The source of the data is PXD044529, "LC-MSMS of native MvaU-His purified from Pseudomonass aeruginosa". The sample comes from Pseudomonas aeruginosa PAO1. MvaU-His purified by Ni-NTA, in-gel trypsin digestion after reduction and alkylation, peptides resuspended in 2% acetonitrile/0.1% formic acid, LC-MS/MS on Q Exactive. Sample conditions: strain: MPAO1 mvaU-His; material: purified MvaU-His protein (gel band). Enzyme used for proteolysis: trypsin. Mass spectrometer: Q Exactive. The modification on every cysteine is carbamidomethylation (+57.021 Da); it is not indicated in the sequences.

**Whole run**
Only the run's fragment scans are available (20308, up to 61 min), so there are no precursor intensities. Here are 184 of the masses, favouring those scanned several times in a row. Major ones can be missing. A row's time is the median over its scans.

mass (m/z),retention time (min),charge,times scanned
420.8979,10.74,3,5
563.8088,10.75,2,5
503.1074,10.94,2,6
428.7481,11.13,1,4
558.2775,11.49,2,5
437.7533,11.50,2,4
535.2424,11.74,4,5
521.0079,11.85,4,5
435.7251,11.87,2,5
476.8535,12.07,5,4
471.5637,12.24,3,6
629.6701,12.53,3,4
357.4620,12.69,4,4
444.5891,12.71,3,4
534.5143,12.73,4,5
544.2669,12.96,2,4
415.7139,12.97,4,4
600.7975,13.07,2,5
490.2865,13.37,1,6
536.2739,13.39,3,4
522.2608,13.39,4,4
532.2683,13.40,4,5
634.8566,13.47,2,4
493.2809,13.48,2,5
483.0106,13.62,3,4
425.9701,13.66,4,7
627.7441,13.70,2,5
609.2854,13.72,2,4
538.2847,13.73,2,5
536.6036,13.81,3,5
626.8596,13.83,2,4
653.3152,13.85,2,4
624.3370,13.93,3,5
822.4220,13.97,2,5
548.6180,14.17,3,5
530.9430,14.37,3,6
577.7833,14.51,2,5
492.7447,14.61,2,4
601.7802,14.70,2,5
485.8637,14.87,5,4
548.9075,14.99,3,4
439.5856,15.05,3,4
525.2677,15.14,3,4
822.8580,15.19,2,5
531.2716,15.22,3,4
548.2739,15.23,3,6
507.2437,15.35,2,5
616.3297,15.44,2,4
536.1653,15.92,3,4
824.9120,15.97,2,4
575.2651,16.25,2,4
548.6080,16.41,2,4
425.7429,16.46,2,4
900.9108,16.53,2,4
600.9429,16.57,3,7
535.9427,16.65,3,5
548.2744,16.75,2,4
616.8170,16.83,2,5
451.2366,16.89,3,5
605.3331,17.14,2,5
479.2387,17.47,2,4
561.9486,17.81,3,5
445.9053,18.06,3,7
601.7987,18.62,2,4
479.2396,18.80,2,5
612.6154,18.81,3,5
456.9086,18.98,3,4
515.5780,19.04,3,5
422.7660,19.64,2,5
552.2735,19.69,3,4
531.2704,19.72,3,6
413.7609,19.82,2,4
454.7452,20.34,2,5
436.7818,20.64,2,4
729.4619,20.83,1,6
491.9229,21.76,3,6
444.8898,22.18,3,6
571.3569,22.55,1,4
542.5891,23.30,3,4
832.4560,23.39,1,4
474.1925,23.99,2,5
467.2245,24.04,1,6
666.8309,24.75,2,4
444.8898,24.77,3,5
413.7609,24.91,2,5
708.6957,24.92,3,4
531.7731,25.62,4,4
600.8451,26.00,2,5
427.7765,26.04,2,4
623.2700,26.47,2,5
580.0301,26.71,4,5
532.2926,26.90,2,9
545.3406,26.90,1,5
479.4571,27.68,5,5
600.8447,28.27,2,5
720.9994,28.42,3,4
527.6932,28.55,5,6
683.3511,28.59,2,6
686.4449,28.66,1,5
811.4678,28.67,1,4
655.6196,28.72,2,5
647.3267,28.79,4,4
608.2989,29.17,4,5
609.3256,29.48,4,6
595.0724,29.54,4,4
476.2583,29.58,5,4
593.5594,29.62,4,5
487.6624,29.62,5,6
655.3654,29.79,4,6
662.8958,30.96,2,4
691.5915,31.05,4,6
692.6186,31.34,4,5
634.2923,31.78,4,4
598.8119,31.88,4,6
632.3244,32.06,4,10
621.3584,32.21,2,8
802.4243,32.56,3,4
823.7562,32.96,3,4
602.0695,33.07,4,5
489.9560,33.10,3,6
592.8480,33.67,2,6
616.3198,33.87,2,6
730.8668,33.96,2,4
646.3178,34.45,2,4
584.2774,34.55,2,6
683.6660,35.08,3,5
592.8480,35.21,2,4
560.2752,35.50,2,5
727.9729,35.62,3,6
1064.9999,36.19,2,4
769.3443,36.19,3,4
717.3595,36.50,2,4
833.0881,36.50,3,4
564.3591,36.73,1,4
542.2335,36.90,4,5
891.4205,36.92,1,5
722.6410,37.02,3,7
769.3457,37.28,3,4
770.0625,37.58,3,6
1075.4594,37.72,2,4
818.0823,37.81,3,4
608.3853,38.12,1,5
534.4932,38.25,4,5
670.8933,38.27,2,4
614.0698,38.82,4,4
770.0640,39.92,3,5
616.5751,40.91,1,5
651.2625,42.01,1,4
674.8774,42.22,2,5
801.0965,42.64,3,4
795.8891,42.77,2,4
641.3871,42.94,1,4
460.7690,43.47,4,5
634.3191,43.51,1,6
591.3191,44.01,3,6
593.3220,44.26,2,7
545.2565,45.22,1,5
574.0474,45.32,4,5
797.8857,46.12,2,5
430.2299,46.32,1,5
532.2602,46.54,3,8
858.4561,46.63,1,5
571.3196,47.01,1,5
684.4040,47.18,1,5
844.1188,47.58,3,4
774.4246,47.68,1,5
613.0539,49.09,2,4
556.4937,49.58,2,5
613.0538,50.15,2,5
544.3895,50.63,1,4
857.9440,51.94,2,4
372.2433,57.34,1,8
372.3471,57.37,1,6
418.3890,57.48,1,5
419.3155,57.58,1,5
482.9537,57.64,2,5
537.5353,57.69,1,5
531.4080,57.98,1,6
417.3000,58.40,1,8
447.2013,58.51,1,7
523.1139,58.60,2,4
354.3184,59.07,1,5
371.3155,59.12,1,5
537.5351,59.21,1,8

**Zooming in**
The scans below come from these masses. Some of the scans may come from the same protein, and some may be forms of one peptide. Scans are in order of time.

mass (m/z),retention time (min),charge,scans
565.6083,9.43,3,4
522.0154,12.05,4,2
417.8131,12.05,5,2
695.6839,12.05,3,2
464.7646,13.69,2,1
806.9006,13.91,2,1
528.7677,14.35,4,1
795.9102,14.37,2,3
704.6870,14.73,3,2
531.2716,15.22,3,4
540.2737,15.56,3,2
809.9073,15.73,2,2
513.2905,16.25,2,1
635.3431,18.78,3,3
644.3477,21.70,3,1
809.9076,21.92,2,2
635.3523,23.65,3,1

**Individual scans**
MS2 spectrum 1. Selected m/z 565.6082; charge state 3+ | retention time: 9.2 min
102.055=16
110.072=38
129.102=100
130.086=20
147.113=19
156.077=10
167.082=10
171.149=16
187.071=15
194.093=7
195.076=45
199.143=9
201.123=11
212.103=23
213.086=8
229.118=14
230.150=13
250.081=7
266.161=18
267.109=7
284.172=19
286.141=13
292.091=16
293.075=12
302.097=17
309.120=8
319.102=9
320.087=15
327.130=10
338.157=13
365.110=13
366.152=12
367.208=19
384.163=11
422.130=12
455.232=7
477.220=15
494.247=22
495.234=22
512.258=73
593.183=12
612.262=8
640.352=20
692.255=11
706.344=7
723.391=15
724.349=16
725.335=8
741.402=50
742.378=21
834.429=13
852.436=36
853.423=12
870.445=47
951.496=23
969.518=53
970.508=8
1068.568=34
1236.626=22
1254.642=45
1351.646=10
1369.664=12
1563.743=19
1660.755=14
Match: NPN[Deamidated]NGEVVETKGGNHK (prob. 0.45) / NPNN[Deamidated]GEVVETKGGNHK (prob. 0.40) / something else (prob. 0.15)
Explained peaks, assuming the first:
* 129.102 = y1-H2O
* 512.258 = y5
* 969.518 = y9
* 741.402 = y7
* 870.445 = y8
* 195.076 = b2-NH3
* 1254.642 = y12
* 110.072 = Imm-H
* 852.436 = y8-H2O
* 951.496 = y9-H2O
* 212.103 = b2
* 495.234 = y5-NH3
* 1236.626 = y12-H2O
* 640.352 = y6
* 130.086 = y1-NH3
* 147.113 = y1
* 284.172 = y2
* 1563.743 = y15-NH3
* 266.161 = y2-H2O
* 102.055 = Imm-E
* 171.149 = int. VV-CO
* 723.391 = y7-H2O
* 187.071 = int. GE
* 229.118 = int. EV
* 230.150 = int. TK
* 286.141 = int. GEV
* 366.152 = int. GGNH
* 853.423 = y8-NH3
* 201.123 = int. EV-CO
* 327.130 = b3
* 199.143 = int. VV
* 309.120 = b3-H2O
* 612.262 = int. PN[Deamidated]NGEV
* 213.086 = int. PN[Deamidated]
* 455.232 = y4
* 194.093 = b2-H2O

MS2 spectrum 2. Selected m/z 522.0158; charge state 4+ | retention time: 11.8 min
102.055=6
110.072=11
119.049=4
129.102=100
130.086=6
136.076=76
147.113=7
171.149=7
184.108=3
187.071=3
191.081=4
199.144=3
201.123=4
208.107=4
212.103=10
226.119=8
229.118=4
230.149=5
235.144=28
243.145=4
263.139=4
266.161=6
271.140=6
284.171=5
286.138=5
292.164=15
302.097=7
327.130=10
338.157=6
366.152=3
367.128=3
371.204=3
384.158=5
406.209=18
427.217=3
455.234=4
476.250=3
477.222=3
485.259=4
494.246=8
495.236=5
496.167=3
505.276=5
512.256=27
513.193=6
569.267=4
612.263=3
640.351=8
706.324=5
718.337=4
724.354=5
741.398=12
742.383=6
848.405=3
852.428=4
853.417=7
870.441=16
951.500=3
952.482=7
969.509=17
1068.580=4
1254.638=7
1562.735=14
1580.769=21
Match: VYKNPNN[Deamidated]GEVVETKGGNHK (prob. 0.80) / VYKNPN[Deamidated]NGEVVETKGGNHK (prob. 0.15)
Explained peaks, assuming the first:
* 129.102 = y1-H2O
* 136.076 = Imm-Y
* 235.144 = a2
* 512.256 = y5
* 1580.769 = y15
* 406.209 = int. YKN
* 969.509 = y9
* 870.441 = y8
* 292.164 = int. YK
* 741.398 = y7
* 110.072 = Imm-H
* 327.130 = int. PNN[Deamidated]
* 212.103 = int. NP
* 640.351 = y6
* 1254.638 = y12
* 952.482 = y9-NH3
* 147.113 = y1
* 171.149 = int. VV-CO
* 302.097 = int. N[Deamidated]GE
* 853.417 = y8-NH3
* 266.161 = y2-H2O
* 513.193 = int. PNN[Deamidated]GE
* 130.086 = y1-NH3
* 102.055 = Imm-E
* 505.276 = b4
* 230.149 = int. TK
* 284.171 = y2
* 286.138 = int. GEV
* 485.259 = y9^2
* 243.145 = int. KN
* 201.123 = int. EV-CO
* 263.139 = b2
* 1068.580 = y10
* 229.118 = int. EV
* 852.428 = y8-H2O
* 455.234 = y4
* 184.108 = int. NP-CO
* 187.071 = int. GE
* 951.500 = y9-H2O
* 612.263 = int. PNN[Deamidated]GEV
* 371.204 = y7^2
* 199.144 = int. VV
* 366.152 = int. GGNH
* 476.250 = y9-H2O^2

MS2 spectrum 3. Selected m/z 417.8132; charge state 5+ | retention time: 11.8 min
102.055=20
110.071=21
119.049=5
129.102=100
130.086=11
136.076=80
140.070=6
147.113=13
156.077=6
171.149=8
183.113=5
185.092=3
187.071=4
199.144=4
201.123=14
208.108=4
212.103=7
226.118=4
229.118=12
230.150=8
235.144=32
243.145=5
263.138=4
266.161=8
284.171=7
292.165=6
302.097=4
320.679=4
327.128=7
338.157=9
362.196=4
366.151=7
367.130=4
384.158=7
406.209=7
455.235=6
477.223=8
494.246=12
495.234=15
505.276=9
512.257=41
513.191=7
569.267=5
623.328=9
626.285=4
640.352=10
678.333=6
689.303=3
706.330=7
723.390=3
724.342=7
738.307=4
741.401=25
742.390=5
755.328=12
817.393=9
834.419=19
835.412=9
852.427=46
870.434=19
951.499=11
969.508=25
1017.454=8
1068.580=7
Match: VYKNPNN[Deamidated]GEVVETKGGNHK (prob. 0.75) / VYKNPN[Deamidated]NGEVVETKGGNHK (prob. 0.15)
Explained peaks, assuming the first:
* 129.102 = y1-H2O
* 136.076 = Imm-Y
* 852.427 = y8-H2O
* 512.257 = y5
* 235.144 = a2
* 969.508 = y9
* 741.401 = y7
* 110.071 = Imm-H
* 102.055 = Imm-E
* 870.434 = y8
* 495.234 = y14^3
* 201.123 = int. EV-CO
* 147.113 = y1
* 229.118 = int. EV
* 951.499 = y9-H2O
* 130.086 = y1-NH3
* 640.352 = y6
* 835.412 = b16-H2O^2
* 623.328 = y6-NH3
* 505.276 = b4
* 171.149 = int. VV-CO
* 230.150 = int. TK
* 266.161 = y2-H2O
* 1017.454 = b9
* 366.151 = int. GGNH
* 327.128 = int. PNN[Deamidated]
* 513.191 = int. PNN[Deamidated]GE
* 212.103 = int. NP
* 406.209 = int. YKN
* 284.171 = y2
* 1068.580 = y10
* 292.165 = int. YK
* 455.235 = y4
* 243.145 = int. KN
* 362.196 = y7-H2O^2
* 199.144 = int. VV
* 302.097 = int. N[Deamidated]GE
* 263.138 = b2
* 187.071 = int. GE
* 320.679 = y6^2
* 723.390 = y7-H2O

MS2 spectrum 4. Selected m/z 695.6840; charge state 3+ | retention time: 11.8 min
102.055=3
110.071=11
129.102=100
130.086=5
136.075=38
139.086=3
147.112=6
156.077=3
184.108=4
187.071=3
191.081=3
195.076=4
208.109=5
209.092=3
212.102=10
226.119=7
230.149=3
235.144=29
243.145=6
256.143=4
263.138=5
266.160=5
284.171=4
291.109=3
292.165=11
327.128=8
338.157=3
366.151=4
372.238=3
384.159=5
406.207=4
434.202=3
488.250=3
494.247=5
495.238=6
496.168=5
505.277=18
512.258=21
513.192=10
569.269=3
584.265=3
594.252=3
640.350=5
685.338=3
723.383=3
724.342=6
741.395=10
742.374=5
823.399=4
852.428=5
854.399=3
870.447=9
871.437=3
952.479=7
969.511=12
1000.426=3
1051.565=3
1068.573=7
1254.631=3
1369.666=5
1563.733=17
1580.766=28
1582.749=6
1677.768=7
Match: VYKNPNN[Deamidated]GEVVETKGGNHK (prob. 0.98)
Explained peaks:
* 129.102 = y1-H2O
* 136.075 = Imm-Y
* 235.144 = a2
* 1580.766 = y15
* 512.258 = y5
* 505.277 = b4
* 1563.733 = y15-NH3
* 969.511 = y9
* 110.071 = Imm-H
* 292.165 = int. YK
* 741.395 = y7
* 212.102 = int. NP
* 513.192 = int. PNN[Deamidated]GE
* 870.447 = y8
* 327.128 = int. PNN[Deamidated]
* 1677.768 = y16-NH3
* 952.479 = y9-NH3
* 1068.573 = y10
* 495.238 = y5-NH3
* 147.112 = y1
* 243.145 = int. KN
* 640.350 = y6
* 266.160 = y2-H2O
* 852.428 = y8-H2O
* 1369.666 = y13
* 130.086 = y1-NH3
* 263.138 = b2
* 366.151 = int. GGNH
* 406.207 = int. YKN
* 184.108 = int. NP-CO
* 284.171 = y2
* 1000.426 = b9-NH3
* 488.250 = b4-NH3
* 685.338 = y13^2
* 1254.631 = y12
* 102.055 = Imm-E
* 723.383 = y7-H2O
* 187.071 = int. GE
* 230.149 = int. TK
* 1051.565 = y10-NH3

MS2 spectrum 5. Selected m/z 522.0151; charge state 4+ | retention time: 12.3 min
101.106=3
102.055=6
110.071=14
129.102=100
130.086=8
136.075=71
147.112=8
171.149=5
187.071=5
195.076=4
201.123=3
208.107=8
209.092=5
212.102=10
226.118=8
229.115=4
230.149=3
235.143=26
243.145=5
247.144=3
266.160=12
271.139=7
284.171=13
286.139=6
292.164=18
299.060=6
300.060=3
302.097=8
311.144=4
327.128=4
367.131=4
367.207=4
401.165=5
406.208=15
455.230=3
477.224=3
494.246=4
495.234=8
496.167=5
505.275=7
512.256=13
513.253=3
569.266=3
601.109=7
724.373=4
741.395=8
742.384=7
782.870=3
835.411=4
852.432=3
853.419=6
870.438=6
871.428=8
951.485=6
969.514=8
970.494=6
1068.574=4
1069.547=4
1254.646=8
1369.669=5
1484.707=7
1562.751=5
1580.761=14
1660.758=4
The same neutral mass as scan 4, in a different charge state and at about the same time. The peaks in common include that scan's y5, y7, y8, y9, y10, y12, y13 and y15.
Match: VYKNPNN[Deamidated]GEVVETKGGNHK (prob. 0.90) / VYKNPN[Deamidated]NGEVVETKGGNHK (prob. 0.05)
Explained peaks, assuming the first:
* 129.102 = y1-H2O
* 136.075 = Imm-Y
* 235.143 = a2
* 292.164 = int. YK
* 406.208 = int. YKN
* 110.071 = Imm-H
* 1580.761 = y15
* 284.171 = y2
* 512.256 = y5
* 266.160 = y2-H2O
* 212.102 = int. NP
* 1254.646 = y12
* 302.097 = int. N[Deamidated]GE
* 147.112 = y1
* 969.514 = y9
* 130.086 = y1-NH3
* 741.395 = y7
* 505.275 = b4
* 286.139 = int. GEV
* 102.055 = Imm-E
* 853.419 = y8-NH3
* 870.438 = y8
* 187.071 = int. GE
* 1369.669 = y13
* 1562.751 = y15-H2O
* 243.145 = int. KN
* 401.165 = int. N[Deamidated]GEV
* 229.115 = int. EV
* 327.128 = int. PNN[Deamidated]
* 724.373 = y7-NH3
* 1068.574 = y10
* 835.411 = b16-H2O^2
* 101.106 = Imm-K
* 201.123 = int. EV-CO
* 852.432 = y8-H2O
* 455.230 = y4
* 230.149 = int. TK

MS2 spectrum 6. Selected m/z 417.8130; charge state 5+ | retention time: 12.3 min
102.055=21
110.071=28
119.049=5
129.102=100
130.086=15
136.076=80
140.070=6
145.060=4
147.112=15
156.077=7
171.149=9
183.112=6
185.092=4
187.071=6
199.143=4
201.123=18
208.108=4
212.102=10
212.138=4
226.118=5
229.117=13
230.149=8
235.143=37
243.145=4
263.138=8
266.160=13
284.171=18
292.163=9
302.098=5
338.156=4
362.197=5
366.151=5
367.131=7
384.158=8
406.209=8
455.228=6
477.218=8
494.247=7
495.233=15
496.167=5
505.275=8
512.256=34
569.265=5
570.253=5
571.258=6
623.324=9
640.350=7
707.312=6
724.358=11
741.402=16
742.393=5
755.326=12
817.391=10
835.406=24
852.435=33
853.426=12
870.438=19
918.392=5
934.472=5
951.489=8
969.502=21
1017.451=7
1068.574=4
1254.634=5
The same neutral mass as scan 4, at another charge and at about the same time. Recurring here: scan 4's y2, y5, y6, y7, y8, y9, y10 and y12.
Match: VYKNPNN[Deamidated]GEVVETKGGNHK (prob. 0.80) / VYKNPN[Deamidated]NGEVVETKGGNHK (prob. 0.15)
Explained peaks, assuming the first:
* 129.102 = y1-H2O
* 136.076 = Imm-Y
* 235.143 = a2
* 512.256 = y5
* 852.435 = y8-H2O
* 110.071 = Imm-H
* 835.406 = b16-H2O^2
* 969.502 = y9
* 102.055 = Imm-E
* 870.438 = y8
* 284.171 = y2
* 201.123 = int. EV-CO
* 741.402 = y7
* 495.233 = y14^3
* 147.112 = y1
* 130.086 = y1-NH3
* 229.117 = int. EV
* 266.160 = y2-H2O
* 212.102 = int. NP
* 623.324 = y6-NH3
* 292.163 = int. YK
* 171.149 = int. VV-CO
* 263.138 = b2
* 406.209 = int. YKN
* 230.149 = int. TK
* 951.489 = y9-H2O
* 505.275 = b4
* 1017.451 = b9
* 640.350 = y6
* 455.228 = y4
* 187.071 = int. GE
* 302.098 = int. N[Deamidated]GE
* 1254.634 = y12
* 366.151 = int. GGNH
* 362.197 = y7-H2O^2
* 243.145 = int. KN
* 1068.574 = y10
* 199.143 = int. VV
* 212.138 = int. TK-H2O

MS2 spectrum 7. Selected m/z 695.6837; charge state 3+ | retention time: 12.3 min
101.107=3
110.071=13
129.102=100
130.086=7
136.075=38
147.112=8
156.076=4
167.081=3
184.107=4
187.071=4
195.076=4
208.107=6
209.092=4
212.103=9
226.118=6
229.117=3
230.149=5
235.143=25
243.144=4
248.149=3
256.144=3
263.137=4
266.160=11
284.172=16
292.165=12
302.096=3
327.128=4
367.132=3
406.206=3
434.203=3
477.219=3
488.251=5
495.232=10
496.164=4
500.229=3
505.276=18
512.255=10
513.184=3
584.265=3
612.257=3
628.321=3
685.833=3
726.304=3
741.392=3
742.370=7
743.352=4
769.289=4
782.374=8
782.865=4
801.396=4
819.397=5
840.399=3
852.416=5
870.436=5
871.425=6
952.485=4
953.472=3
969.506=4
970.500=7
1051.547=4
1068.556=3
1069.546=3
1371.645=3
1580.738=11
Same precursor as scan 4 and at about the same time. Recurring here: scan 4's y1, y2, y5, y7, y8, y9, y10 and y15.
Match: VYKNPNN[Deamidated]GEVVETKGGNHK (prob. 0.60) / VYKNPN[Deamidated]NGEVVETKGGNHK (prob. 0.10) / VYKNPNNGEVVETKGGN[Deamidated]HK (prob. 0.10) / something else (prob. 0.20)
Explained peaks, assuming the first:
* 129.102 = y1-H2O
* 136.075 = Imm-Y
* 235.143 = a2
* 505.276 = b4
* 284.172 = y2
* 110.071 = Imm-H
* 292.165 = int. YK
* 1580.738 = y15
* 266.160 = y2-H2O
* 495.232 = y5-NH3
* 512.255 = y5
* 212.103 = int. NP
* 782.374 = y15-NH3^2
* 147.112 = y1
* 742.370 = y14^2
* 130.086 = y1-NH3
* 230.149 = int. TK
* 488.251 = b4-NH3
* 852.416 = y8-H2O
* 870.436 = y8
* 327.128 = int. PNN[Deamidated]
* 263.137 = b2
* 187.071 = int. GE
* 969.506 = y9
* 184.107 = int. NP-CO
* 243.144 = int. KN
* 1051.547 = y10-NH3
* 952.485 = y9-NH3
* 741.392 = y7
* 612.257 = int. PNN[Deamidated]GEV
* 406.206 = int. YKN
* 101.107 = Imm-K
* 229.117 = int. EV
* 302.096 = int. N[Deamidated]GE
* 500.229 = b9-H2O^2
* 1068.556 = y10

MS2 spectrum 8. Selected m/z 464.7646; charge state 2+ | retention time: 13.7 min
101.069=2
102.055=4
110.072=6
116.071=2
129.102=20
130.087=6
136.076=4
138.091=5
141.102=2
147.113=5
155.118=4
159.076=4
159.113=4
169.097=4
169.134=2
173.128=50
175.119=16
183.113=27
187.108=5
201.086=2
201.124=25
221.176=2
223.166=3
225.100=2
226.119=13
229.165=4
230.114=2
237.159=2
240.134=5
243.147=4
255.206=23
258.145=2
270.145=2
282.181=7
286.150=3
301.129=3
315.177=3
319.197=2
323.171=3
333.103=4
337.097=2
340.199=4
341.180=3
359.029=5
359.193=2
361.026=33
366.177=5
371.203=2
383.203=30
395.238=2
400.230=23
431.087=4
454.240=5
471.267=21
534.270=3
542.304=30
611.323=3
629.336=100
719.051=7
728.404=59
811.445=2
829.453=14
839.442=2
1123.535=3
Match: VTVSAAPQR (prob. 0.99)
Explained peaks:
* 629.336 = y6
* 728.404 = y7
* 173.128 = a2
* 383.203 = y3-NH3
* 542.304 = y5
* 183.113 = b2-H2O
* 201.124 = b2
* 400.230 = y3
* 471.267 = y4
* 175.119 = y1
* 829.453 = y8
* 226.119 = int. PQ
* 282.181 = b3-H2O
* 240.134 = int. AAP
* 454.240 = y4-NH3
* 187.108 = int. VS
* 159.113 = int. VS-CO
* 169.097 = int. AP
* 159.076 = int. SA
* 611.323 = y6-H2O
* 286.150 = y2-NH3
* 258.145 = int. VSA
* 141.102 = int. AP-CO
* 230.114 = int. SAA
* 811.445 = y8-H2O
* 359.193 = int. TVSA

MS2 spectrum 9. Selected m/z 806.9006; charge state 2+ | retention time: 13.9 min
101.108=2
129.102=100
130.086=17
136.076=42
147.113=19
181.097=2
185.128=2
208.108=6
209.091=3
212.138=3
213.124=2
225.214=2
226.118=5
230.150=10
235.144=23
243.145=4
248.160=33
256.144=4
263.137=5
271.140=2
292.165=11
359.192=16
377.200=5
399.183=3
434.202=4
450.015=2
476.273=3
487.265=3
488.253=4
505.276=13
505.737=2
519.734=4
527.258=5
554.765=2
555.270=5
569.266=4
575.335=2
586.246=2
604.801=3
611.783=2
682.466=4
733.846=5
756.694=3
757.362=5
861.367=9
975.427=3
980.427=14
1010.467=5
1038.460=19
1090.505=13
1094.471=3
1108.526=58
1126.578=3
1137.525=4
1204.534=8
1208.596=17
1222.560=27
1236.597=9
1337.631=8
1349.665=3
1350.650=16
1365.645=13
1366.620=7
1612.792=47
Compared with scan 4, the neutral mass is about 472.24 Da lighter. The peaks in common include that scan's b2, b4 and y1. Moved by the same mass: scan 4's y15 to 1108.526 (y10 here).
Match: VYKNPNNGEVVETK + a sodium ion in place of a proton (+21.982 Da) (site open) (prob. 0.90)
Explained peaks:
* 129.102 = y1-H2O
* 1108.526 = y10
* 1612.792 = prec
* 136.076 = Imm-Y
* 248.160 = y2
* 1222.560 = y11
* 235.144 = a2
* 147.113 = y1
* 1038.460 = b9
* 130.086 = y1-NH3
* 1208.596 = a11
* 359.192 = y3-H2O
* 1350.650 = y12
* 1090.505 = y10-H2O
* 1365.645 = b12
* 505.276 = b4
* 292.165 = int. YK
* 230.150 = y2-H2O
* 1236.597 = b11
* 1204.534 = y11-H2O
* 1010.467 = a9
* 757.362 = y13^2
* 733.846 = b13^2
* 263.137 = b2
* 377.200 = y3
* 569.266 = b10^2
* 488.253 = b4-NH3
* 1137.525 = b10
* 519.734 = b9^2
* 243.145 = int. KN
* 476.273 = y4
* 487.265 = b4-H2O
* 101.108 = Imm-K
* 611.783 = y11^2
* 554.765 = y10^2
* 575.335 = y5

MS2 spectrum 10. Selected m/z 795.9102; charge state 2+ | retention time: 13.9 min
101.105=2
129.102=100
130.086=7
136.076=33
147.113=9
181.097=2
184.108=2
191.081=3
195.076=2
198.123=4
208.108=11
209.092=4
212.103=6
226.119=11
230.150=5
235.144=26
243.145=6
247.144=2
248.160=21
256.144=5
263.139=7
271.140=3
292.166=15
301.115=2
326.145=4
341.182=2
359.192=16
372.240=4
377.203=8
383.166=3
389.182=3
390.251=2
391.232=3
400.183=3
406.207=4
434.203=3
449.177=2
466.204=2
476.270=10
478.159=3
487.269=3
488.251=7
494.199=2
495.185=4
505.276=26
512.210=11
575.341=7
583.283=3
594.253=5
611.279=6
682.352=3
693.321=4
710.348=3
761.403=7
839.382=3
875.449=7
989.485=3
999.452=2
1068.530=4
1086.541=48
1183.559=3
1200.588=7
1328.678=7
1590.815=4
Compared with scan 9, this peptide measures about 21.98 Da lighter. The peaks in common include scan 9's b2, b4, y1, y2, y3, y4 and y5. Shifted by that mass: scan 9's y10 to 1086.541, y11 to 1200.588, y12 to 1328.678.
Match: VYKNPNNGEVVETK (prob. 0.99)
Explained peaks:
* 129.102 = y1-H2O
* 1086.541 = y10
* 136.076 = Imm-Y
* 235.144 = a2
* 505.276 = b4
* 248.160 = y2
* 359.192 = y3-H2O
* 292.166 = int. YK
* 512.210 = int. PNNGE
* 476.270 = y4
* 147.113 = y1
* 377.203 = y3
* 488.251 = b4-NH3
* 1328.678 = y12
* 130.086 = y1-NH3
* 875.449 = y8
* 575.341 = y5
* 1200.588 = y11
* 761.403 = y7
* 263.139 = b2
* 611.279 = int. PNNGEV
* 212.103 = int. NP
* 243.145 = int. KN
* 230.150 = y2-H2O
* 326.145 = int. NPN
* 406.207 = int. YKN
* 1590.815 = prec
* 1068.530 = y10-H2O
* 487.269 = b4-H2O
* 1183.559 = y11-NH3
* 391.232 = b3
* 989.485 = y9
* 383.166 = int. PNNG
* 400.183 = int. NGEV
* 301.115 = int. NGE
* 999.452 = b9-NH3
* 184.108 = int. NP-CO

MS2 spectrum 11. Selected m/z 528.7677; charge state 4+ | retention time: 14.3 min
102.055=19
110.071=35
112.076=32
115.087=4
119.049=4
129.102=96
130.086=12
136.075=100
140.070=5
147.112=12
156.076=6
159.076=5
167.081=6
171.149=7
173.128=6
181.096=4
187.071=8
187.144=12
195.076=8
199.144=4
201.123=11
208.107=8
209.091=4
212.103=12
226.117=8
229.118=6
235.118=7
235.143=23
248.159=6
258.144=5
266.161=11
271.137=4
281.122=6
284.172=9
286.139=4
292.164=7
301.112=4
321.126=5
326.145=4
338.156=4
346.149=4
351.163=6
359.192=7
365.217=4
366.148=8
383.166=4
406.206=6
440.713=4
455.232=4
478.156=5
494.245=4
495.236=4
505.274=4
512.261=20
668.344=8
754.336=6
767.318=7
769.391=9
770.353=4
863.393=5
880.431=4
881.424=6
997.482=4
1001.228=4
Match: VYKNPNNGEVVETK[Formyl]GGNHK (prob. 0.40) / something else (prob. 0.60)
Explained peaks:
* 136.075 = Imm-Y
* 129.102 = y1-H2O
* 110.071 = Imm-H
* 235.143 = a2
* 512.261 = y5
* 102.055 = Imm-E
* 147.112 = y1
* 130.086 = y1-NH3
* 266.161 = y2-H2O
* 284.172 = y2
* 769.391 = y7
* 668.344 = y6
* 366.148 = int. GGNH
* 406.206 = int. YKN
* 440.713 = y8-H2O^2
* 326.145 = int. NPN
* 286.139 = int. GEV
* 505.274 = b4
* 455.232 = y4
* 271.137 = int. K[Formyl]GG
* 301.112 = int. NGE
* 880.431 = y8-H2O
* 383.166 = int. PNNG

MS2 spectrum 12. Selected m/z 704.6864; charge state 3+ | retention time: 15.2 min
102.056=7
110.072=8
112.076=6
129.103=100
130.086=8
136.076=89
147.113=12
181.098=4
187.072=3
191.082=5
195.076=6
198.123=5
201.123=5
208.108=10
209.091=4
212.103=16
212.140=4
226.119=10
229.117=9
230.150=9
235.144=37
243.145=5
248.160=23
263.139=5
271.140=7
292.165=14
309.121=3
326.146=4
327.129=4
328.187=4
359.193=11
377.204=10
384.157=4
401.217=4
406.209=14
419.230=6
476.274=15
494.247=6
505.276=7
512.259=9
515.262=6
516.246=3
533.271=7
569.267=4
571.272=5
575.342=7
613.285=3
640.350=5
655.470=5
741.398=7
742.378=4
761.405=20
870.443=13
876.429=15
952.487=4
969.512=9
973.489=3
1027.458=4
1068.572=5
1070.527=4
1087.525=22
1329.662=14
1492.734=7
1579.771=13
Compared with scan 5, the neutral mass is about 27.01 Da heavier. The peaks in common include scan 5's y1, y5, y7, y8, y9 and y10.
Match: VYK[Formyl]NPNNGEVVETKGGNHK (prob. 0.60) / [Formyl]-VYKNPNNGEVVETKGGNHK (prob. 0.30)
Explained peaks, assuming the first:
* 129.103 = y1-H2O
* 136.076 = Imm-Y
* 235.144 = a2
* 870.443 = y8
* 1579.771 = y15
* 147.113 = y1
* 359.193 = int. ETK
* 512.259 = y5
* 969.512 = y9
* 110.072 = Imm-H
* 130.086 = y1-NH3
* 741.398 = y7
* 505.276 = a4
* 533.271 = b4
* 102.056 = Imm-E
* 419.230 = b3
* 515.262 = b4-H2O
* 1068.572 = y10
* 263.139 = b2
* 640.350 = y6
* 243.145 = int. KGG
* 1027.458 = b9-NH3
* 326.146 = int. NPN
* 401.217 = b3-H2O
* 952.487 = y9-NH3
* 328.187 = int. EVV
* 516.246 = b4-NH3
* 613.285 = b11-NH3^2

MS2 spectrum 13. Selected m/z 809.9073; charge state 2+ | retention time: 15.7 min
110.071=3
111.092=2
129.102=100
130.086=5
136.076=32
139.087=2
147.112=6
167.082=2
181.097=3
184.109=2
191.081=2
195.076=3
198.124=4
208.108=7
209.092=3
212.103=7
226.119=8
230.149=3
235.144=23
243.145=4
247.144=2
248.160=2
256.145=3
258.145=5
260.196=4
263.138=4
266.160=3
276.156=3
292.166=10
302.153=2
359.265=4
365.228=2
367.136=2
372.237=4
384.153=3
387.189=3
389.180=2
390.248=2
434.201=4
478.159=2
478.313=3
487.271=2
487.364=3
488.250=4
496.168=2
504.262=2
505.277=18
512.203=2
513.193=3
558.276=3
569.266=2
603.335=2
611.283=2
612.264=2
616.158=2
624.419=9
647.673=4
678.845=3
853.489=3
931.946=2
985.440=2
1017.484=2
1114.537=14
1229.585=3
Against scan 10, the neutral mass is about 27.99 Da heavier. Shared peaks include that scan's b2, b4 and y1. Shifted by that mass: that scan's y2 to 276.156, y4 to 504.262, y5 to 603.335, y9 to 1017.484, y10 to 1114.537.
Match: VYKNPNNGEVVET[Formyl]K (prob. 0.90)
Explained peaks:
* 129.102 = y1-H2O
* 136.076 = Imm-Y
* 235.144 = a2
* 505.277 = b4
* 1114.537 = y10
* 147.112 = y1
* 258.145 = y2-H2O
* 130.086 = y1-NH3
* 263.138 = b2
* 488.250 = b4-NH3
* 678.845 = y12^2
* 387.189 = y3-H2O
* 276.156 = y2
* 558.276 = b10^2
* 1017.484 = y9
* 603.335 = y5
* 487.271 = b4-H2O
* 504.262 = y4

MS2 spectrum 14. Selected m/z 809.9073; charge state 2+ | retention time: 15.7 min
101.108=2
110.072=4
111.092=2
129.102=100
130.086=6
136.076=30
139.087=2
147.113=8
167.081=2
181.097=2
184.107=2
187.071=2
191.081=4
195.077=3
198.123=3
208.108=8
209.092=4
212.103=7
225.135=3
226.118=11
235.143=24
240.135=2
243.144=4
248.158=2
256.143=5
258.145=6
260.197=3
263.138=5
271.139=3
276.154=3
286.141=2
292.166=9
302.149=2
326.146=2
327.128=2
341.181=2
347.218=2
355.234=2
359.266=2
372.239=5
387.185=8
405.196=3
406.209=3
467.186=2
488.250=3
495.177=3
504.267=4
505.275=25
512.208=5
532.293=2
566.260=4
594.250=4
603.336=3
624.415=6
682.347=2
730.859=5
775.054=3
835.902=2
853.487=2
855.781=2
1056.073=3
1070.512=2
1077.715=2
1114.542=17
Same precursor as scan 13 and at about the same time. Shared peaks include that scan's b2, b4, y1, y2, y4, y5 and y10.
Match: VYKNPNNGEVVET[Formyl]K (prob. 0.90)
Explained peaks:
* 129.102 = y1-H2O
* 136.076 = Imm-Y
* 505.275 = b4
* 235.143 = a2
* 1114.542 = y10
* 147.113 = y1
* 387.185 = y3-H2O
* 258.145 = y2-H2O
* 130.086 = y1-NH3
* 263.138 = b2
* 512.208 = int. PNNGE
* 504.267 = y4
* 406.209 = int. YKN
* 488.250 = b4-NH3
* 603.336 = y5
* 276.154 = y2
* 405.196 = y3
* 286.141 = int. GEV
* 326.146 = int. NPN
* 101.108 = Imm-K

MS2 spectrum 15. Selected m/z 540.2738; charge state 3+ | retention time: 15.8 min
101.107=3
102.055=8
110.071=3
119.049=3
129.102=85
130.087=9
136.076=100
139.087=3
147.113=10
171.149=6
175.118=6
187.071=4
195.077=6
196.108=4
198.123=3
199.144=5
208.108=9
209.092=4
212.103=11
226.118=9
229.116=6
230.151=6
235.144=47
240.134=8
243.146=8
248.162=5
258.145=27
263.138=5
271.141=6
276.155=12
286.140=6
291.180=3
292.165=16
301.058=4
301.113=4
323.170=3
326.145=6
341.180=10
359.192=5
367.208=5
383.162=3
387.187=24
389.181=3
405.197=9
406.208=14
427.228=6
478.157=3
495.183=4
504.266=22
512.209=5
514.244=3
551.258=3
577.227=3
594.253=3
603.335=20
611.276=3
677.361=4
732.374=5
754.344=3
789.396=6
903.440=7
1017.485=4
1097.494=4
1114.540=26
Same neutral mass as scan 13, in a different charge state and at about the same time. The peaks in common include that scan's b2, y1, y2, y4, y5, y9 and y10.
Match: VYKNPNNGEVVET[Formyl]K (prob. 0.90)
Explained peaks:
* 136.076 = Imm-Y
* 129.102 = y1-H2O
* 235.144 = a2
* 258.145 = y2-H2O
* 1114.540 = y10
* 387.187 = y3-H2O
* 504.266 = y4
* 603.335 = y5
* 292.165 = int. YK
* 406.208 = int. YKN
* 276.155 = y2
* 212.103 = int. NP
* 147.113 = y1
* 130.087 = y1-NH3
* 405.197 = y3
* 243.146 = int. KN
* 102.055 = Imm-E
* 903.440 = y8
* 229.116 = int. EV
* 789.396 = y7
* 171.149 = int. VV-CO
* 326.145 = int. NPN
* 286.140 = int. GEV
* 512.209 = int. PNNGE
* 263.138 = b2
* 732.374 = y6
* 199.144 = int. VV
* 301.113 = int. NGE
* 187.071 = int. GE
* 1017.485 = y9
* 611.276 = int. PNNGEV
* 101.107 = Imm-K

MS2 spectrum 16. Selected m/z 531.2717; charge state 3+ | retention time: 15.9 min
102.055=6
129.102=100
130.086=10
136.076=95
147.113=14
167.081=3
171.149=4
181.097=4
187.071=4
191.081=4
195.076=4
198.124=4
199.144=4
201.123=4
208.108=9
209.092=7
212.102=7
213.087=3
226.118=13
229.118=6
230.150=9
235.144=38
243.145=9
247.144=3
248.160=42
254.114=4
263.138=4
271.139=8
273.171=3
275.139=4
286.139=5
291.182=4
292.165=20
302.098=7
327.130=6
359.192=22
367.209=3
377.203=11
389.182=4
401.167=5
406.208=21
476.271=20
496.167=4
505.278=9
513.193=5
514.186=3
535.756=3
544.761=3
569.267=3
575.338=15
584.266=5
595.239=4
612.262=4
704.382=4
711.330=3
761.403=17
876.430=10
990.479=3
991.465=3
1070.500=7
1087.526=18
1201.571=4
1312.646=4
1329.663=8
Relative to scan 10, this peptide measures about 0.99 Da heavier. Recurring here: that scan's b2, b4, y1, y2, y3, y4, y5 and y7. Moved by the same mass: that scan's y8 to 876.430, y9 to 990.479, y10 to 1087.526, y11 to 1201.571, y12 to 1329.663.
Match: VYKNPNN[Deamidated]GEVVETK (prob. 0.99)
Explained peaks:
* 129.102 = y1-H2O
* 136.076 = Imm-Y
* 248.160 = y2
* 235.144 = a2
* 359.192 = y3-H2O
* 406.208 = int. YKN
* 292.165 = int. YK
* 476.271 = y4
* 1087.526 = y10
* 761.403 = y7
* 575.338 = y5
* 147.113 = y1
* 377.203 = y3
* 876.430 = y8
* 130.086 = y1-NH3
* 230.150 = y2-H2O
* 243.145 = int. KN
* 505.278 = b4
* 1329.663 = y12
* 212.102 = int. NP
* 302.098 = int. N[Deamidated]GE
* 1070.500 = y10-NH3
* 327.130 = int. PNN[Deamidated]
* 229.118 = int. EV
* 102.055 = Imm-E
* 286.139 = int. GEV
* 401.167 = int. N[Deamidated]GEV
* 513.193 = int. PNN[Deamidated]GE
* 187.071 = int. GE
* 199.144 = int. VV
* 1312.646 = y12-NH3
* 1201.571 = y11
* 171.149 = int. VV-CO
* 263.138 = b2
* 201.123 = int. EV-CO
* 612.262 = int. PNN[Deamidated]GEV
* 704.382 = y6
* 990.479 = y9
* 535.756 = y10-NH3^2

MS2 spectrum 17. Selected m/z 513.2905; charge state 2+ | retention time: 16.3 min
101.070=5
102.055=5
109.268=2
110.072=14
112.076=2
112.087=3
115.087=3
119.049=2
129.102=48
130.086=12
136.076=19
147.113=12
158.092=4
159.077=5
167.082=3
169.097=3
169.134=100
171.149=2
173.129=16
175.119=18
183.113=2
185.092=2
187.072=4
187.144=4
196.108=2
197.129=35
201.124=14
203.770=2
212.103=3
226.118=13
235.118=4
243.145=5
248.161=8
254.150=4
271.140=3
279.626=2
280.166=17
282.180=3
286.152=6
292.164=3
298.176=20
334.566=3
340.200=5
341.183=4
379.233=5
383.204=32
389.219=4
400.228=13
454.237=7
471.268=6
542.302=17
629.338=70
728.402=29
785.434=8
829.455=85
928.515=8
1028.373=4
Compared with scan 8, the neutral mass is about 97.05 Da heavier. Shared peaks include scan 8's y1, y3, y4, y5, y6, y7 and y8. Moved by the same mass: scan 8's b2 to 298.176 (b3 here).
Match: PVTVSAAPQR (prob. 0.99)
Explained peaks:
* 169.134 = a2
* 829.455 = y8
* 629.338 = y6
* 197.129 = b2
* 383.204 = y3-NH3
* 728.402 = y7
* 298.176 = b3
* 175.119 = y1
* 542.302 = y5
* 280.166 = b3-H2O
* 173.129 = int. VT-CO
* 201.124 = int. VT
* 400.228 = y3
* 226.118 = int. PQ
* 928.515 = y9
* 454.237 = y4-NH3
* 471.268 = y4
* 286.152 = y2-NH3
* 379.233 = b4-H2O
* 101.070 = Imm-Q
* 159.077 = int. SA
* 158.092 = y1-NH3
* 112.087 = Imm-R-NH3
* 169.097 = int. AP
* 183.113 = int. VT-H2O

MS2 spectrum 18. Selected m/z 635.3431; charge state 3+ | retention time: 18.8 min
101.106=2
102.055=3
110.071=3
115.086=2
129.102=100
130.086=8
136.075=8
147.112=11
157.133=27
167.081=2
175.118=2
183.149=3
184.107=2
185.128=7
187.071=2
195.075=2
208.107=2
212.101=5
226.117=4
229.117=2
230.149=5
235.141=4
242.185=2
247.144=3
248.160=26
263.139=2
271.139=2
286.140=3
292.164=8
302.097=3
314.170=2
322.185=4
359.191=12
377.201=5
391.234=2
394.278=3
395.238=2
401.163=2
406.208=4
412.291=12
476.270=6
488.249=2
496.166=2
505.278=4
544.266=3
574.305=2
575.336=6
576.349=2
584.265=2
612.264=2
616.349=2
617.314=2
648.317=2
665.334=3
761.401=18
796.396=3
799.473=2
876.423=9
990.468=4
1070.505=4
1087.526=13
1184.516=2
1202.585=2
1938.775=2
Against scan 16, the neutral mass is about 312.21 Da heavier. Shared peaks include that scan's y2, y3, y4, y5, y7, y8, y9 and y10.
Match: ALKVYKNPNN[Deamidated]GEVVETK (prob. 0.99)
Explained peaks:
* 129.102 = y1-H2O
* 157.133 = a2
* 248.160 = y2
* 761.401 = y7
* 1087.526 = y10
* 412.291 = b4
* 359.191 = y3-H2O
* 147.112 = y1
* 876.423 = y8
* 130.086 = y1-NH3
* 136.075 = Imm-Y
* 292.164 = int. YK
* 185.128 = b2
* 476.270 = y4
* 575.336 = y5
* 377.201 = y3
* 212.101 = int. NP
* 230.149 = y2-H2O
* 505.278 = int. VYKN
* 406.208 = int. YKN
* 990.468 = y9
* 1070.505 = y10-NH3
* 102.055 = Imm-E
* 394.278 = b4-H2O
* 544.266 = y10^2
* 302.097 = int. N[Deamidated]GE
* 665.334 = b12^2
* 286.140 = int. GEV
* 796.396 = y14^2
* 799.473 = b7-H2O
* 391.234 = int. KVY
* 229.117 = int. EV
* 242.185 = int. LK
* 612.264 = int. PNN[Deamidated]GEV
* 401.163 = int. N[Deamidated]GEV
* 101.106 = Imm-K
* 187.071 = int. GE
* 263.139 = int. VY
* 184.107 = int. NP-CO

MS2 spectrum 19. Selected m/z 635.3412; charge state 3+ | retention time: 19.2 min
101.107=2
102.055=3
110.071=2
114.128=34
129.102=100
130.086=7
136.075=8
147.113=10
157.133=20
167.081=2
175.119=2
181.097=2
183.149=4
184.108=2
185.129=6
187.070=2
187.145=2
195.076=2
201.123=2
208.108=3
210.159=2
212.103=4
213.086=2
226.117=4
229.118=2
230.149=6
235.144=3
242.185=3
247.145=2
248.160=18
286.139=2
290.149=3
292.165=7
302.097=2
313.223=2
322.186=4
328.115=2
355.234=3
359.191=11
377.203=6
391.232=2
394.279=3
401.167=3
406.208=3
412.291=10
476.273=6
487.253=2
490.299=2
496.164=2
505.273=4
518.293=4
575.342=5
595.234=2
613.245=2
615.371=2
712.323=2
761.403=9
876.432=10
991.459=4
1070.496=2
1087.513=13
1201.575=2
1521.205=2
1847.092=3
Same precursor as scan 18 and at about the same time. Shared peaks include scan 18's y1, y2, y3, y4, y5, y7, y8 and y10.
Match: ALKVYKNPNN[Deamidated]GEVVETK (prob. 0.98)
Explained peaks:
* 129.102 = y1-H2O
* 157.133 = a2
* 248.160 = y2
* 1087.513 = y10
* 359.191 = y3-H2O
* 412.291 = b4
* 876.432 = y8
* 147.113 = y1
* 761.403 = y7
* 136.075 = Imm-Y
* 130.086 = y1-NH3
* 476.273 = y4
* 185.129 = b2
* 377.203 = y3
* 230.149 = y2-H2O
* 575.342 = y5
* 394.279 = b4-H2O
* 102.055 = Imm-E
* 406.208 = int. YKN
* 401.167 = int. N[Deamidated]GEV
* 1070.496 = y10-NH3
* 286.139 = int. GEV
* 1201.575 = y11
* 391.232 = int. KVY
* 101.107 = Imm-K
* 302.097 = int. N[Deamidated]GE
* 313.223 = b3

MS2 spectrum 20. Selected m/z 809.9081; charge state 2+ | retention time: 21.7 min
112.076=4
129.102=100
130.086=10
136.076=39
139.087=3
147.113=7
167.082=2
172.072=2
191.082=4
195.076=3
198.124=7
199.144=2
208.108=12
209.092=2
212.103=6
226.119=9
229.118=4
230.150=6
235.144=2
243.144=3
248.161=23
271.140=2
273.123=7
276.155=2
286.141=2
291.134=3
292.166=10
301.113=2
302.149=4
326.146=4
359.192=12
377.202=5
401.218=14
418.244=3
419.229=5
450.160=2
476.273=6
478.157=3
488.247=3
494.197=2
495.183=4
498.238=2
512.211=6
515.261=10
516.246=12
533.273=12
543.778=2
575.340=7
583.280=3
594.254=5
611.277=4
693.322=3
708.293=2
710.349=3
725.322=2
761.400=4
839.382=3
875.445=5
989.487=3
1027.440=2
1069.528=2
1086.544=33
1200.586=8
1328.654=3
Against scan 10, this peptide measures about 28.00 Da heavier. Recurring here: that scan's y3, y4, y5, y7, y8, y9, y10 and y11. Shifted by that mass: scan 10's b2 to 291.134, b3 to 419.229, b4 to 533.273.
Match: [Formyl]-VYKNPNNGEVVETK (prob. 0.85) / something else (prob. 0.15)
Explained peaks:
* 129.102 = y1-H2O
* 136.076 = Imm-Y
* 1086.544 = y10
* 248.161 = y2
* 401.218 = b3-H2O
* 516.246 = b4-NH3
* 359.192 = y3-H2O
* 533.273 = b4
* 292.166 = int. YK
* 515.261 = b4-H2O
* 130.086 = y1-NH3
* 1200.586 = y11
* 147.113 = y1
* 575.340 = y5
* 273.123 = b2-H2O
* 512.211 = int. PNNGE
* 212.103 = int. NP
* 230.150 = y2-H2O
* 476.273 = y4
* 377.202 = y3
* 875.445 = y8
* 419.229 = b3
* 326.146 = int. NPN
* 761.400 = y7
* 611.277 = int. PNNGEV
* 229.118 = int. EV
* 243.144 = int. KN
* 989.487 = y9
* 291.134 = b2
* 1027.440 = b9-NH3
* 543.778 = y10^2
* 199.144 = int. VV
* 286.141 = int. GEV
* 301.113 = int. NGE
* 172.072 = int. NG

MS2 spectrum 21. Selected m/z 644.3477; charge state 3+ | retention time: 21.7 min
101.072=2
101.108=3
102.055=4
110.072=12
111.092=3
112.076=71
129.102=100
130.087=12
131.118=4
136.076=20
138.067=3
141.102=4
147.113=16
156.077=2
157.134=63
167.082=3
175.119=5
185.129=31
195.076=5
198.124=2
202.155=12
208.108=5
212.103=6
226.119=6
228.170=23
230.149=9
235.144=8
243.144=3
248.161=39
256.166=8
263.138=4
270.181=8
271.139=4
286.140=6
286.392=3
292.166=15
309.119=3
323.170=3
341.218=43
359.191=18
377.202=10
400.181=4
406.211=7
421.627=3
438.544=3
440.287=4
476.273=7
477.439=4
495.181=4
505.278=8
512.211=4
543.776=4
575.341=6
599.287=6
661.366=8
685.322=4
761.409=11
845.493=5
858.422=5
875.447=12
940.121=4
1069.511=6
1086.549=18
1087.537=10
Compared with scan 20, the neutral mass is about 312.22 Da heavier. Shared peaks include scan 20's y2, y3, y4, y5, y7, y8, y10 and y10^2. Moved by the same mass: that scan's b4 to 845.493 (b7 here).
Match: ALK[Formyl]VYKNPNNGEVVETK (prob. 0.80) / [Formyl]-ALKVYKNPNNGEVVETK (prob. 0.10)
Explained peaks, assuming the first:
* 129.102 = y1-H2O
* 157.134 = a2
* 341.218 = b3
* 248.161 = y2
* 185.129 = b2
* 228.170 = int. K[Formyl]V-CO
* 136.076 = Imm-Y
* 359.191 = y3-H2O
* 1086.549 = y10
* 147.113 = y1
* 292.166 = int. YK
* 130.087 = y1-NH3
* 875.447 = y8
* 761.409 = y7
* 377.202 = y3
* 230.149 = y2-H2O
* 256.166 = int. K[Formyl]V
* 235.144 = int. VY-CO
* 505.278 = int. VYKN
* 270.181 = int. LK[Formyl]
* 476.273 = y4
* 406.211 = int. YKN
* 212.103 = int. NP
* 286.140 = int. GEV
* 575.341 = y5
* 1069.511 = y10-NH3
* 858.422 = y8-NH3
* 845.493 = b7
* 440.287 = b4
* 400.181 = int. NGEV
* 102.055 = Imm-E
* 512.211 = int. PNNGE
* 543.776 = y10^2
* 263.138 = int. VY
* 243.144 = int. KN
* 101.108 = Imm-K

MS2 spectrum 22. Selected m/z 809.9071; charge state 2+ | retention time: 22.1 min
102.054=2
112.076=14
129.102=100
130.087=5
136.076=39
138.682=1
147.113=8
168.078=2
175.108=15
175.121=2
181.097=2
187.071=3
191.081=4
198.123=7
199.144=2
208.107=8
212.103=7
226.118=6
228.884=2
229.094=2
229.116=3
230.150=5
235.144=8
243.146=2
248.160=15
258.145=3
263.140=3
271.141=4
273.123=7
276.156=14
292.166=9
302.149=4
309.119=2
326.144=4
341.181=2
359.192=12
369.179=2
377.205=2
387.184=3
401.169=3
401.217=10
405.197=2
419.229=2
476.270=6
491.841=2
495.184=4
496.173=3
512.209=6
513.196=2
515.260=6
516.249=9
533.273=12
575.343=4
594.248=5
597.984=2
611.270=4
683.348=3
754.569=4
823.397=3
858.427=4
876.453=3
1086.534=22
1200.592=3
Same precursor as scan 20 and at about the same time. Recurring here: scan 20's b4, y1, y2, y3, y4, y5, y10 and y11.
Match: [Formyl]-VYKNPNNGEVVETK (prob. 0.75) / VYK[Formyl]NPNNGEVVETK (prob. 0.15)
Explained peaks, assuming the first:
* 129.102 = y1-H2O
* 136.076 = Imm-Y
* 1086.534 = y10
* 248.160 = y2
* 359.192 = y3-H2O
* 533.273 = b4
* 401.217 = b3-H2O
* 516.249 = b4-NH3
* 147.113 = y1
* 273.123 = b2-H2O
* 515.260 = b4-H2O
* 512.209 = int. PNNGE
* 476.270 = y4
* 230.150 = y2-H2O
* 130.087 = y1-NH3
* 326.144 = int. NPN
* 575.343 = y5
* 858.427 = b7
* 1200.592 = y11
* 263.140 = a2
* 419.229 = b3
* 102.054 = Imm-E
* 377.205 = y3

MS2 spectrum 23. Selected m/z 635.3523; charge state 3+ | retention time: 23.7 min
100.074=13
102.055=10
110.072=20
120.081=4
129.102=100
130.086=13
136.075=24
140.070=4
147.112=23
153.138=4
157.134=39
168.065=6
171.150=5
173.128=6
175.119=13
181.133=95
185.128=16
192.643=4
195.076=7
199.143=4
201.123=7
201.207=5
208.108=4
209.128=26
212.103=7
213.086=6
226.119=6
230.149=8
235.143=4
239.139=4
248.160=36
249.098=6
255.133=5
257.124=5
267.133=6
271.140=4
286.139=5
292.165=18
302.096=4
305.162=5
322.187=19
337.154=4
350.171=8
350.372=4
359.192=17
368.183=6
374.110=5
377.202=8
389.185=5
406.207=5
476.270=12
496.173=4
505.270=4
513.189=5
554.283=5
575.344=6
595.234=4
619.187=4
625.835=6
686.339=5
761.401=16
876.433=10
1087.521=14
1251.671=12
The same precursor as scan 18, but 5 min later. Shared peaks include that scan's b2, y1, y2, y3, y4, y7, y8 and y10.
Match: ALKVYKNPNN[Deamidated]GEVVETK (prob. 0.80) / ALKVYKNPNNGEVVETK at M+1 (prob. 0.05)
Explained peaks, assuming the first:
* 129.102 = y1-H2O
* 157.134 = a2
* 248.160 = y2
* 136.075 = Imm-Y
* 147.112 = y1
* 359.192 = y3-H2O
* 761.401 = y7
* 185.128 = b2
* 1087.521 = y10
* 130.086 = y1-NH3
* 476.270 = y4
* 102.055 = Imm-E
* 876.433 = y8
* 230.149 = y2-H2O
* 377.202 = y3
* 513.189 = int. PNN[Deamidated]GE
* 286.139 = int. GEV
* 406.207 = int. YKN
* 302.096 = int. N[Deamidated]GE

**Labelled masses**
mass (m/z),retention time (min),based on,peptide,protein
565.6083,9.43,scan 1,NPN[Deamidated]NGEVVETKGGNHK (uncertain),MvaT DNA-binding domain-containing protein (Q9I0H1)
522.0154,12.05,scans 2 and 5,VYKNPNN[Deamidated]GEVVETKGGNHK (site uncertain),MvaT DNA-binding domain-containing protein (Q9I0H1)
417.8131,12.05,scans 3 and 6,VYKNPNN[Deamidated]GEVVETKGGNHK (site uncertain),MvaT DNA-binding domain-containing protein (Q9I0H1)
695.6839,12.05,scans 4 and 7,VYKNPNN[Deamidated]GEVVETKGGNHK,MvaT DNA-binding domain-containing protein (Q9I0H1)
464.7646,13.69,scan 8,VTVSAAPQR,MvaT DNA-binding domain-containing protein (Q9I0H1)
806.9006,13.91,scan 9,VYKNPNNGEVVETK with a sodium ion in place of a proton (+21.982 Da); the site is not settled,MvaT DNA-binding domain-containing protein (Q9I0H1)
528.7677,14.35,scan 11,VYKNPNNGEVVETK[Formyl]GGNHK (only a guess),"MvaT DNA-binding domain-containing protein (Q9I0H1), if the peptide is right"
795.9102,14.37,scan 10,VYKNPNNGEVVETK,MvaT DNA-binding domain-containing protein (Q9I0H1)
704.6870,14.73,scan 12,VYK[Formyl]NPNNGEVVETKGGNHK (site uncertain),MvaT DNA-binding domain-containing protein (Q9I0H1)
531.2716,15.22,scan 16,VYKNPNN[Deamidated]GEVVETK,MvaT DNA-binding domain-containing protein (Q9I0H1)
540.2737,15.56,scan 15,VYKNPNNGEVVET[Formyl]K,MvaT DNA-binding domain-containing protein (Q9I0H1)
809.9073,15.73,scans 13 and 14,VYKNPNNGEVVET[Formyl]K,MvaT DNA-binding domain-containing protein (Q9I0H1)
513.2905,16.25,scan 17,PVTVSAAPQR,MvaT DNA-binding domain-containing protein (Q9I0H1)
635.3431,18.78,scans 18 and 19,ALKVYKNPNN[Deamidated]GEVVETK,MvaT DNA-binding domain-containing protein (Q9I0H1)
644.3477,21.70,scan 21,ALK[Formyl]VYKNPNNGEVVETK (site uncertain),MvaT DNA-binding domain-containing protein (Q9I0H1)
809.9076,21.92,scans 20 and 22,[Formyl]-VYKNPNNGEVVETK,MvaT DNA-binding domain-containing protein (Q9I0H1)
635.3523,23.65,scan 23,ALKVYKNPNN[Deamidated]GEVVETK (uncertain),MvaT DNA-binding domain-containing protein (Q9I0H1)

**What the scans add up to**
- Scans 1, 2, 3, 4, 5, 6, 8, 9, 10, 12, 13, 14, 15, 16, 17, 18, 19, 20, 21, 22 and 23: 6 peptides of MvaT DNA-binding domain-containing protein (PA2667, Q9I0H1). These scans cover residues 63-72 and 76-97 of its 117 residues. Scans 7 and 11 may belong here too.